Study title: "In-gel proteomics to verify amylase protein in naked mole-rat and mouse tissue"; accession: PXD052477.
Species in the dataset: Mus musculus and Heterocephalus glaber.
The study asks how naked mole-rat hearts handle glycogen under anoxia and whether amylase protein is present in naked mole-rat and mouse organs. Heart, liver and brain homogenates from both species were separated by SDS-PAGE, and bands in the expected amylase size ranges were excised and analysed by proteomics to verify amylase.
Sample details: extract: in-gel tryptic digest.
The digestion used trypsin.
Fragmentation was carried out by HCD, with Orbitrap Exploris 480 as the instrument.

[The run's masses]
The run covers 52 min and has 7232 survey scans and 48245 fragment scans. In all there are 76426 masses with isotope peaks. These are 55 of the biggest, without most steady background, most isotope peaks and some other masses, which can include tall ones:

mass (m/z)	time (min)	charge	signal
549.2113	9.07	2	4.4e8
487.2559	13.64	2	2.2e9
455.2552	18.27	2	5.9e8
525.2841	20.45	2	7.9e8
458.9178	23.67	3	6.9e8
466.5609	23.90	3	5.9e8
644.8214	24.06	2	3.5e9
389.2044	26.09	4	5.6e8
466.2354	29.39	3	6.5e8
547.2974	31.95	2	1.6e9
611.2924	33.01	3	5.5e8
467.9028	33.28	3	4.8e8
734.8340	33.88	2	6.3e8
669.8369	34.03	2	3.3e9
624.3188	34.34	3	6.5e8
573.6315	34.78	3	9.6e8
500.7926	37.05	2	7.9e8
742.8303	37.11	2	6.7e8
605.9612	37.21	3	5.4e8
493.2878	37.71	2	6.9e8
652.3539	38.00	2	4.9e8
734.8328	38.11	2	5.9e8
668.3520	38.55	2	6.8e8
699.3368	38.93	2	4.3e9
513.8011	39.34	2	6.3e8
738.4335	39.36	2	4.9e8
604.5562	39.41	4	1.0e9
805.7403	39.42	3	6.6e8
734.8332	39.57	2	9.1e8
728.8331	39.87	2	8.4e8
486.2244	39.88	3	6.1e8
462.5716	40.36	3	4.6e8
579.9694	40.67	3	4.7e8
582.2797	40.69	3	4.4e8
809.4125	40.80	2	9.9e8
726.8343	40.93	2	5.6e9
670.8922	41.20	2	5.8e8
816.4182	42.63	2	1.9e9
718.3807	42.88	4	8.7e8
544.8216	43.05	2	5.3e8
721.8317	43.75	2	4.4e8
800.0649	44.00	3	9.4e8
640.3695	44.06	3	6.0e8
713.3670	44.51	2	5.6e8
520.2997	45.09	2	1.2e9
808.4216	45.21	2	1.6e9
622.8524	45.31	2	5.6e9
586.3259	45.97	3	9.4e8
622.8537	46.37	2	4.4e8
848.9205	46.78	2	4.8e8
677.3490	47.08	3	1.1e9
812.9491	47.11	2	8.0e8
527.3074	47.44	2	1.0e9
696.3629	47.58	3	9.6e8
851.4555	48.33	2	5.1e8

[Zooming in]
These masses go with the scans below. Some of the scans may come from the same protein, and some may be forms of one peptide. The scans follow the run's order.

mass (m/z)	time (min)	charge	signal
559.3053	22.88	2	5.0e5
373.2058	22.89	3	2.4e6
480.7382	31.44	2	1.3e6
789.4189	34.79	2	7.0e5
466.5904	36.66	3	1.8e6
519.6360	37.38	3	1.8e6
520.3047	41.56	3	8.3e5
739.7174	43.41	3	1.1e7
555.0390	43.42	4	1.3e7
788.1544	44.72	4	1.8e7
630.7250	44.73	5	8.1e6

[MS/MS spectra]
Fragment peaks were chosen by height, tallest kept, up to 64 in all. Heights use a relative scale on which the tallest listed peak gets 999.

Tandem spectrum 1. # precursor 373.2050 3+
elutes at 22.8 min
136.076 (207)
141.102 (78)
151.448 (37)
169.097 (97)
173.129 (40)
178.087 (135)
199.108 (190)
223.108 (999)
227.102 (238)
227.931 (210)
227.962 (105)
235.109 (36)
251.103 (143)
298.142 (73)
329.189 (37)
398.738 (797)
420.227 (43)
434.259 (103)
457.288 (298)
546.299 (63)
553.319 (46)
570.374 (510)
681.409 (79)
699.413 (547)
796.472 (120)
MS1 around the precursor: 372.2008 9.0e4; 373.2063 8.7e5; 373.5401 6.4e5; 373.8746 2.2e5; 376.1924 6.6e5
What each peak is: y4+ = 457.288; y5+ = 570.374; y6+ = 699.413; y7+ = 796.472; y7++ = 398.738; y8++ = 434.259; b2+ = 251.103; y6-H2O+ = 681.409; a2+ = 223.108; int(AP-CO) = 141.102; int(AP) = 169.097; int(PE-CO) = 199.108; int(PE) = 227.102; int(YA) = 235.109; int(APE) = 298.142; imm(Y) = 136.076
ID: SYAPELGRPK, confident
Protein: Spermatogenesis-defective protein 39 homolog (Vipas39, Q8BGQ1, Mus musculus)

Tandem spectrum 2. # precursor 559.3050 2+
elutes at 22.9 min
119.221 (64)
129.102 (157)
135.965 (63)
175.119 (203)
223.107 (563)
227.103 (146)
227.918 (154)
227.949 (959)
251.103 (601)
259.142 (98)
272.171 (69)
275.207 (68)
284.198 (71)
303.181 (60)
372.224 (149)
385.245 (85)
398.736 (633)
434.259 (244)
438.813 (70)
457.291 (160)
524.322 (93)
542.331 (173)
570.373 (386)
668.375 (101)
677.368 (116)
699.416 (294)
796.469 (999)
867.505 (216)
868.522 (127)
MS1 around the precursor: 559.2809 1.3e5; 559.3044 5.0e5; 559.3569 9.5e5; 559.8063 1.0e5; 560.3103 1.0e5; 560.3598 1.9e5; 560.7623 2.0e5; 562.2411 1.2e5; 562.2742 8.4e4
Same neutral mass as scan 1, in a different charge state and at about the same time. Shared peaks include scan 1's b2+, y4+, y5+, y6+, y7+, y7++ and y8++.
What each peak is: y4+ = 457.291; y5+ = 570.373; y6+ = 699.416; y7+ = 796.469; y7++ = 398.736; y8+ = 867.505; y8++ = 434.259; b2+ = 251.103; y1-H2O+ = 129.102; a2+ = 223.107; int(PE) = 227.103
ID: SYAPELGRPK, confident
Protein: Spermatogenesis-defective protein 39 homolog (Vipas39, Q8BGQ1, Mus musculus)

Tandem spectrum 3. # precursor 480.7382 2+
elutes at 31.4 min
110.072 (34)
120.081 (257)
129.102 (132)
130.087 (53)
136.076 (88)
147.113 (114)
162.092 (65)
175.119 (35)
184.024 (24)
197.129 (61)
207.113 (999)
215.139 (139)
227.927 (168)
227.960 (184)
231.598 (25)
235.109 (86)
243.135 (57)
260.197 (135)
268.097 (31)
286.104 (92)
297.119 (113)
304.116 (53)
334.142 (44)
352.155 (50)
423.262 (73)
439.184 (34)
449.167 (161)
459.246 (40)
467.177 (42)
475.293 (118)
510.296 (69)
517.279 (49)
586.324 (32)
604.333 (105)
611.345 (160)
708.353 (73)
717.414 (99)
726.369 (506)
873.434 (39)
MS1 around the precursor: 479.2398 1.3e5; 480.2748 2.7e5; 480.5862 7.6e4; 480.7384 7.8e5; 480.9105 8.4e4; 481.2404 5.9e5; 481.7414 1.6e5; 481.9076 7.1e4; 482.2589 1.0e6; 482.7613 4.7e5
What each peak is: y1+ = 147.113; y2+ = 260.197; y3+ = 423.262; y4+ = 510.296; y5+ = 611.345; y6+ = 726.369; y7+ = 873.434; b2+ = 235.109; y1-H2O+ = 129.102; y1-NH3+ = 130.087; y6-H2O+ = 708.353; a2+ = 207.113; int(DTS-H2O) = 286.104; int(DTS) = 304.116; int(DTSY) = 467.177; imm(F) = 120.081; imm(Y) = 136.076
ID: SFDTSYIK, confident
Protein: Galactocerebrosidase (Galc, A0AAX6QJN5, Heterocephalus glaber)

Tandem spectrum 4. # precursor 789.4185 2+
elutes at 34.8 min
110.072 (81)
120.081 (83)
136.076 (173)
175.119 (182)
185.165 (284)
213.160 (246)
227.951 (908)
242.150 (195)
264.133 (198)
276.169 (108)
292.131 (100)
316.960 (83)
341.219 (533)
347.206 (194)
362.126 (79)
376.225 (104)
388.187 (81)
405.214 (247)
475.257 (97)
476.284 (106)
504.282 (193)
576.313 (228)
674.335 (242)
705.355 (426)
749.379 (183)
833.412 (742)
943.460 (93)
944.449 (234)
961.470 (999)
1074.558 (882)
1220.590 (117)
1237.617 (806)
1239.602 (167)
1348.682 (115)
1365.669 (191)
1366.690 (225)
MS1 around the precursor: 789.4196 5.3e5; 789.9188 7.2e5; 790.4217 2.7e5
What each peak is: y1+ = 175.119; y2+ = 276.169; y3+ = 347.206; y4+ = 475.257; y5+ = 576.313; y6+ = 705.355; y7+ = 833.412; y8+ = 961.470; y9+ = 1074.558; y10+ = 1237.617; y11+ = 1365.669; b2+ = 213.160; b3+ = 341.219; b4+ = 504.282; y8-H2O+ = 943.460; y8-NH3+ = 944.449; y10-NH3+ = 1220.590; y11-H2O++ = 674.335; a2+ = 185.165; a4+ = 476.284; int(LQ) = 242.150; int(QY-CO) = 264.133; int(QY) = 292.131; int(LQY) = 405.214; imm(Y) = 136.076
ID: VLQYLQQETQATR, confident
Protein: Phosphodiesterase (Pde2a, A0AAX6PZP1, Heterocephalus glaber)

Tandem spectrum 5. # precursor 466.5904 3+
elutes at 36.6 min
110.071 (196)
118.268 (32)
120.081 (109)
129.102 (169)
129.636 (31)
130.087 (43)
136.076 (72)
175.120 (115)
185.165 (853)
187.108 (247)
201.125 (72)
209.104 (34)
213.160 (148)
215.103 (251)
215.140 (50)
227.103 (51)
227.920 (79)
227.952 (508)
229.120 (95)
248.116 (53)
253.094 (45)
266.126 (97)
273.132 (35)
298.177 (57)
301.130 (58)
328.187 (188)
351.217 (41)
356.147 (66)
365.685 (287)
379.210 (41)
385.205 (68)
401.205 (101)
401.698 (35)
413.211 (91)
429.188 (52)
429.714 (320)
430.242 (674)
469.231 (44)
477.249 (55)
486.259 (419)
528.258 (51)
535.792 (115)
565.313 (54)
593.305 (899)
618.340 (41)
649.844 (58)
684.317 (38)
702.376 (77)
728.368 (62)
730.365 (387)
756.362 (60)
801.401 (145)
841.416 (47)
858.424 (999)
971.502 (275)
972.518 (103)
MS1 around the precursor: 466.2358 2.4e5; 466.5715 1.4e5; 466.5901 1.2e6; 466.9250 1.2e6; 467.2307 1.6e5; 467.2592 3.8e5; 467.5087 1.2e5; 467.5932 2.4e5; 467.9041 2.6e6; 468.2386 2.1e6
What each peak is: y1+ = 175.120; y4+ = 430.242; y5+ = 593.305; y6+ = 730.365; y6++ = 365.685; y7+ = 801.401; y7++ = 401.205; y8+ = 858.424; y8++ = 429.714; y9+ = 971.502; y9++ = 486.259; y10++ = 535.792; y12++ = 649.844; b2+ = 213.160; b3+ = 328.187; y4-NH3+ = 413.211; y9-H2O++ = 477.249; a2+ = 185.165; int(DV-CO) = 187.108; int(ID-CO) = 201.125; int(AH) = 209.104; int(DV) = 215.103; int(ID) = 229.120; int(GAH) = 266.126; int(HY) = 301.130; int(IGAH) = 379.210; int(GAHY) = 429.188; imm(H) = 110.071; imm(Y) = 136.076
ID: VIDVIGAHYPGTR, confident
Protein: Galactocerebrosidase (Galc, A0AAX6QJN5, Heterocephalus glaber)

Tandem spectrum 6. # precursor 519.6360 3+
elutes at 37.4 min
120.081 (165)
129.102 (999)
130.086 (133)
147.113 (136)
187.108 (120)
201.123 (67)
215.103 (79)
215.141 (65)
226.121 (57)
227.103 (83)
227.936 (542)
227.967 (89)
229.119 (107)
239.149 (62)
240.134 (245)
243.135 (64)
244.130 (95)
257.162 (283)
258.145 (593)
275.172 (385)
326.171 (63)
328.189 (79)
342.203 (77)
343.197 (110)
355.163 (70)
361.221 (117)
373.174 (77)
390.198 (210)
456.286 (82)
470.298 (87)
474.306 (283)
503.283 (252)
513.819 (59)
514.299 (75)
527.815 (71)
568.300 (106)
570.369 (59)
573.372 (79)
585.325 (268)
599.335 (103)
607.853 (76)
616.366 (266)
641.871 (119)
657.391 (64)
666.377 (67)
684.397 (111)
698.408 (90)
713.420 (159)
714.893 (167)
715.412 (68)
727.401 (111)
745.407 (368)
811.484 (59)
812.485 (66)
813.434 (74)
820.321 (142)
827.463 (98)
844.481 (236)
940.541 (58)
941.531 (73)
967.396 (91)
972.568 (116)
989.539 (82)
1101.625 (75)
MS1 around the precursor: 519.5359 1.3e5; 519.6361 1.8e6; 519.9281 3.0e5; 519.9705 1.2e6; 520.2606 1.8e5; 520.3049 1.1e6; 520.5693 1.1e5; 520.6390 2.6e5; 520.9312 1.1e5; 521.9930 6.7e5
What each peak is: y1+ = 147.113; y2+ = 275.172; y3+ = 390.198; y4+ = 503.283; y5+ = 616.366; y6+ = 745.407; y7+ = 844.481; y8+ = 972.568; y9+ = 1101.625; y10++ = 607.853; y11++ = 657.391; y12++ = 714.893; b2+ = 244.130; b3+ = 343.197; b4+ = 456.286; b5+ = 585.325; b6+ = 713.420; b7+ = 812.485; b8+ = 941.531; b9++ = 527.815; b11++ = 641.871; y1-H2O+ = 129.102; y1-NH3+ = 130.086; y2-H2O+ = 257.162; y2-NH3+ = 258.145; y3-NH3+ = 373.174; y4-H2O++ = 243.135; y5-NH3+ = 599.335; y6-H2O+ = 727.401; y7-NH3+ = 827.463; b2-H2O+ = 226.121; b2-NH3+ = 227.103; b3-NH3+ = 326.171; b5-NH3+ = 568.300; int(DV-CO) = 187.108; int(VE-CO) = 201.123; int(DV) = 215.103; int(VE) = 229.119; int(DVL) = 328.189; int(VLE) = 342.203; int(VLEK) = 470.298
ID: KDVLEKVELLDQK, confident
Protein: PRKCA-binding protein (Pick1, G5AYS3, Heterocephalus glaber)

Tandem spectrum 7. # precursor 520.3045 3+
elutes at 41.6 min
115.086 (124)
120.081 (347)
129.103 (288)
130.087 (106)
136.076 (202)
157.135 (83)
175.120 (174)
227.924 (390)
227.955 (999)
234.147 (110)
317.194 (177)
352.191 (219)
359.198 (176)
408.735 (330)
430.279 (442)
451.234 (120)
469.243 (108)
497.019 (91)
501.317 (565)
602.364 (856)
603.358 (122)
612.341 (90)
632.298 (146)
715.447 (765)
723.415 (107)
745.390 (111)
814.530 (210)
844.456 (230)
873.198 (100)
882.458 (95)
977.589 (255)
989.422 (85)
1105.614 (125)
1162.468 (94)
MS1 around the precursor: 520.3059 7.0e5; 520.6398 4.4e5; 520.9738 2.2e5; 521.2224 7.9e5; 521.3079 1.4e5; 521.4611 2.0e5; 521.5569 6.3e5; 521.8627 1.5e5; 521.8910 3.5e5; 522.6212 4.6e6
What each peak is: y1+ = 175.120; y3+ = 317.194; y4+ = 430.279; y5+ = 501.317; y6+ = 602.364; y7+ = 715.447; y9+ = 977.589; y13++ = 723.415; b6+ = 745.390; b7+ = 844.456; int(PDKQ) = 469.243; imm(Y) = 136.076
ID: IPDKQYVLTALAAR, confident
Protein: Spermatogenesis-defective protein 39 homolog (Vipas39, Q8BGQ1, Mus musculus)

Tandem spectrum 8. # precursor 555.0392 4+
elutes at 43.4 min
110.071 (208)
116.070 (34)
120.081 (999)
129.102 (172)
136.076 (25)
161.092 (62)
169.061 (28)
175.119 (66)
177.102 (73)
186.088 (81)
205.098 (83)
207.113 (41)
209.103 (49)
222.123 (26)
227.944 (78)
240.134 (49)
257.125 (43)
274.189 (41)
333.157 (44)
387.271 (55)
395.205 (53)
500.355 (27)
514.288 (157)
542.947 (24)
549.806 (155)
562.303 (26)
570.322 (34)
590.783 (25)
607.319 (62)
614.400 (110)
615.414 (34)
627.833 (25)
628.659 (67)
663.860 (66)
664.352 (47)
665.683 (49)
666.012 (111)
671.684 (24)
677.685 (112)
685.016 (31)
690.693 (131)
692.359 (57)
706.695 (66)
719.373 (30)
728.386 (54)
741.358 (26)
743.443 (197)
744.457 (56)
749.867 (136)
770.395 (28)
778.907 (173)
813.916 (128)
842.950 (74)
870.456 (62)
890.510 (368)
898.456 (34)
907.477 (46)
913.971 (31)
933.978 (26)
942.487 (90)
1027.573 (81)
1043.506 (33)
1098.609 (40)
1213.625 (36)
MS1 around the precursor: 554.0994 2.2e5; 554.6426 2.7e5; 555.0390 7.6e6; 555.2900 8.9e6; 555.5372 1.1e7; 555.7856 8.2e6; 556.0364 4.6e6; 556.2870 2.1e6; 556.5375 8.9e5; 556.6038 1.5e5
What each peak is: y1+ = 175.119; y2+ = 274.189; y3+ = 387.271; y4+ = 500.355; y5+ = 614.400; y6+ = 743.443; y7+ = 890.510; y8+ = 1027.573; y8++ = 514.288; y9+ = 1098.609; y9++ = 549.806; y10+ = 1213.625; y10++ = 607.319; y11++ = 663.860; y12++ = 728.386; y13++ = 778.907; y14++ = 842.950; y14+++ = 562.303; y15++ = 907.477; y17+++ = 671.684; y18+++ = 690.693; b2+ = 205.098; b3+ = 333.157; y12-H2O++ = 719.373; y13-NH3++ = 770.395; y16-H2O++ = 933.978; a2+ = 177.102; int(GQ) = 186.088; int(AH) = 209.103; int(GQA) = 257.125; imm(H) = 110.071; imm(F) = 120.081
ID: FGQAEKTELDAHFENLLVR, confident
Protein: Endophilin-B2 (Sh3glb2, A0AAX6R0X7, Heterocephalus glaber)

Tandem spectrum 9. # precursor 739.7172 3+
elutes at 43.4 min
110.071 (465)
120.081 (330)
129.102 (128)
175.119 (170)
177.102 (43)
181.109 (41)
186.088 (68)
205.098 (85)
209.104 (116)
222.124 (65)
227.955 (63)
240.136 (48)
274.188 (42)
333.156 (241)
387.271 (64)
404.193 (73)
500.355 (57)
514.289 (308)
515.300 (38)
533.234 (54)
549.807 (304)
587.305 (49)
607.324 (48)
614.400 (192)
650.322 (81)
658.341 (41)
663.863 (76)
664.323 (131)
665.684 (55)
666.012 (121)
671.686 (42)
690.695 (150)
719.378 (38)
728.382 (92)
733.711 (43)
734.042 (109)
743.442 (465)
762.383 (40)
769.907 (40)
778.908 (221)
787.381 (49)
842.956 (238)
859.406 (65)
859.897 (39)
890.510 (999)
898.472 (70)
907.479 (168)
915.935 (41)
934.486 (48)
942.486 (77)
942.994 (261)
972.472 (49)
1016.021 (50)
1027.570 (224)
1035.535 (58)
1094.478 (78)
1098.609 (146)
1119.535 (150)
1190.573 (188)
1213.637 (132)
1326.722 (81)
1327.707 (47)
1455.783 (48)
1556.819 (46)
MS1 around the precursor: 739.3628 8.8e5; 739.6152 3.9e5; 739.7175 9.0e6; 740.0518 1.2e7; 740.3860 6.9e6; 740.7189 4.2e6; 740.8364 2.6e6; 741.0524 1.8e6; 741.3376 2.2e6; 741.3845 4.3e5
The same neutral mass as scan 8, in a different charge state and at about the same time. Shared peaks include that scan's y10++, y11++, y12++, y13++, y14++, y15++, y17+++ and y18+++.
What each peak is: y1+ = 175.119; y2+ = 274.188; y3+ = 387.271; y4+ = 500.355; y5+ = 614.400; y6+ = 743.442; y7+ = 890.510; y8+ = 1027.570; y8++ = 514.289; y9+ = 1098.609; y9++ = 549.807; y10+ = 1213.637; y10++ = 607.324; y11+ = 1326.722; y11++ = 663.863; y12++ = 728.382; y13+ = 1556.819; y13++ = 778.908; y14++ = 842.956; y15++ = 907.479; y16++ = 942.994; y17+++ = 671.686; y18++ = 1035.535; y18+++ = 690.695; b2+ = 205.098; b3+ = 333.156; b4+ = 404.193; b5+ = 533.234; b7+ = 762.383; b10+ = 1119.535; b11+ = 1190.573; b12++ = 664.323; b15++ = 859.406; b16++ = 915.935; b17++ = 972.472; y12-H2O++ = 719.378; y13-H2O++ = 769.907; y15-H2O++ = 898.472; y16-NH3++ = 934.486; a2+ = 177.102; precursor-H2O+++ = 733.711; precursor-NH3+++ = 734.042; int(AH-CO) = 181.109; int(GQ) = 186.088; int(AH) = 209.104; imm(H) = 110.071; imm(F) = 120.081
ID: FGQAEKTELDAHFENLLVR, confident
Protein: Endophilin-B2 (Sh3glb2, A0AAX6R0X7, Heterocephalus glaber)

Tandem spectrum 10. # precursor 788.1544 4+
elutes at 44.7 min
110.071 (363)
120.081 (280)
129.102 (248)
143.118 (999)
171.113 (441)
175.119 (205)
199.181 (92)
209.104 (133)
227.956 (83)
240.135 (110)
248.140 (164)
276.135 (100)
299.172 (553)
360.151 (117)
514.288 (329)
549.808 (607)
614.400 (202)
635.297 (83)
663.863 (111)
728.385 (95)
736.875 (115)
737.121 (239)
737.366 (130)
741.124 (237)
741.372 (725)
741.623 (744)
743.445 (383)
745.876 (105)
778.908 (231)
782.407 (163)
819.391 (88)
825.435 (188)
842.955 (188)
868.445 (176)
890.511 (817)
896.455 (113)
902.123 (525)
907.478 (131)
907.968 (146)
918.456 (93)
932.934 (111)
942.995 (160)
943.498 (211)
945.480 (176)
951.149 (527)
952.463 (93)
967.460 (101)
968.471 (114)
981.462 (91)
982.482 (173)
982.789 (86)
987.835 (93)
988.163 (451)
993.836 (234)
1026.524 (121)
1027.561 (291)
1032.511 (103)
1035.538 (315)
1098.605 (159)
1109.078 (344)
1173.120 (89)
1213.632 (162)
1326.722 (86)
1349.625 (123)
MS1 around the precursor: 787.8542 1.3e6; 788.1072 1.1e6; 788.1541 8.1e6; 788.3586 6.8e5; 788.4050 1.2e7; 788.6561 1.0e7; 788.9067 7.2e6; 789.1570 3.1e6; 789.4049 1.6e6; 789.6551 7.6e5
Compared with scan 9, this peptide measures about 932.46 Da heavier. Shared peaks include that scan's y11+, y11++, y12++, y13++, y14++, y15++, y16++ and y18++.
What each peak is: y1+ = 175.119; y5+ = 614.400; y6+ = 743.445; y7+ = 890.511; y8+ = 1027.561; y8++ = 514.288; y9+ = 1098.605; y9++ = 549.808; y10+ = 1213.632; y11+ = 1326.722; y11++ = 663.863; y12++ = 728.385; y13++ = 778.908; y14++ = 842.955; y15++ = 907.478; y16++ = 942.995; y18++ = 1035.538; y19++ = 1109.078; y20++ = 1173.120; y21+++ = 825.435; y22+++ = 868.445; y23+++ = 902.123; y24+++ = 951.149; y25+++ = 993.836; b2+ = 171.113; b3+ = 299.172; y18-H2O++ = 1026.524; a2+ = 143.118; int(AH) = 209.104; int(QF-CO) = 248.140; int(QF) = 276.135; imm(H) = 110.071; imm(F) = 120.081; y16++ 13C = 943.498
ID: AVQFTEEKFGQAEKTELDAHFENLLVR, confident
Protein: Endophilin-B2 (Sh3glb2, A0AAX6R0X7, Heterocephalus glaber)

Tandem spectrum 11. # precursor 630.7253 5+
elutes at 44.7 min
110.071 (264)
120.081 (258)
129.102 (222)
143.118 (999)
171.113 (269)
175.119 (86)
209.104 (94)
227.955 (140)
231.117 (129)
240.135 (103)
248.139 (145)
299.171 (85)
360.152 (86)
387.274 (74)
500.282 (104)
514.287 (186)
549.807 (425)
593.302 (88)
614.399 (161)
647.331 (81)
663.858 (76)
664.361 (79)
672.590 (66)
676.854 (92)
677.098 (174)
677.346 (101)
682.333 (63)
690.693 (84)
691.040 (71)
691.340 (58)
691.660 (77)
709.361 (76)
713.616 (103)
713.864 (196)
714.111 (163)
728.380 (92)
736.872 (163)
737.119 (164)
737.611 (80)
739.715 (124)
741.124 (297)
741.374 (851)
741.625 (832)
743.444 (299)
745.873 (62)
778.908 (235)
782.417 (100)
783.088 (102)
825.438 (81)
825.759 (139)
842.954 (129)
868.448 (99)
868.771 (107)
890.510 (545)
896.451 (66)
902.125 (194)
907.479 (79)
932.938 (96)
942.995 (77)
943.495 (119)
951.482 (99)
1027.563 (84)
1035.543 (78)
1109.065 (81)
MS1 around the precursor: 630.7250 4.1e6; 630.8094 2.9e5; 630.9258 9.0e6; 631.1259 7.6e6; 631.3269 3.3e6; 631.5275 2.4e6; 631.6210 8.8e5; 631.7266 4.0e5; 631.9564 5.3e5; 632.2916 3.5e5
The same neutral mass as scan 10, at another charge and at about the same time. Recurring here: scan 10's y14++, y15++, y16++, y18++, y19++, y21+++, y22+++ and y23+++.
What each peak is: y1+ = 175.119; y3+ = 387.274; y5+ = 614.399; y6+ = 743.444; y7+ = 890.510; y8+ = 1027.563; y8++ = 514.287; y9++ = 549.807; y11++ = 663.858; y12++ = 728.380; y13++ = 778.908; y14++ = 842.954; y15++ = 907.479; y16++ = 942.995; y18++ = 1035.543; y18+++ = 690.693; y19++ = 1109.065; y19+++ = 739.715; y20+++ = 782.417; y21+++ = 825.438; y22+++ = 868.448; y23+++ = 902.125; b2+ = 171.113; b3+ = 299.171; a2+ = 143.118; int(AH) = 209.104; imm(H) = 110.071; imm(F) = 120.081; y11++ 13C = 664.361; y16++ 13C = 943.495
ID: AVQFTEEKFGQAEKTELDAHFENLLVR, confident
Protein: Endophilin-B2 (Sh3glb2, A0AAX6R0X7, Heterocephalus glaber)

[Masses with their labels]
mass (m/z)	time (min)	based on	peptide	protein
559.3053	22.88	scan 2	SYAPELGRPK	Vipas39
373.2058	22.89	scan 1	SYAPELGRPK	Vipas39
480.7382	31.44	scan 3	SFDTSYIK	Galc
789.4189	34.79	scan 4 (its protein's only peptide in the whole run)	VLQYLQQETQATR	Pde2a (rests on one peptide)
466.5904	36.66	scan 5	VIDVIGAHYPGTR	Galc
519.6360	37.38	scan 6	KDVLEKVELLDQK	Pick1
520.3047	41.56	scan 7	IPDKQYVLTALAAR	Vipas39
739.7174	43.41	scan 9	FGQAEKTELDAHFENLLVR	Sh3glb2
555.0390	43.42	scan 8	FGQAEKTELDAHFENLLVR	Sh3glb2
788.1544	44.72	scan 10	AVQFTEEKFGQAEKTELDAHFENLLVR	Sh3glb2
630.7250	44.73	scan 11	AVQFTEEKFGQAEKTELDAHFENLLVR	Sh3glb2

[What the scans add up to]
- Scans 1, 2 and 7: 2 peptides of Spermatogenesis-defective protein 39 homolog (Vipas39, Q8BGQ1, Mus musculus). These scans cover residues 134-143 and 362-375 of its 491 residues.
- Scans 3 and 5: 2 peptides of Galactocerebrosidase (Galc, A0AAX6QJN5, Heterocephalus glaber). These scans cover residues 184-191 and 230-242 of its 669 residues.
- Scans 8, 9, 10 and 11: 2 peptides of Endophilin-B2 (Sh3glb2, A0AAX6R0X7, Heterocephalus glaber). These scans cover residues 19-45 of its 455 residues.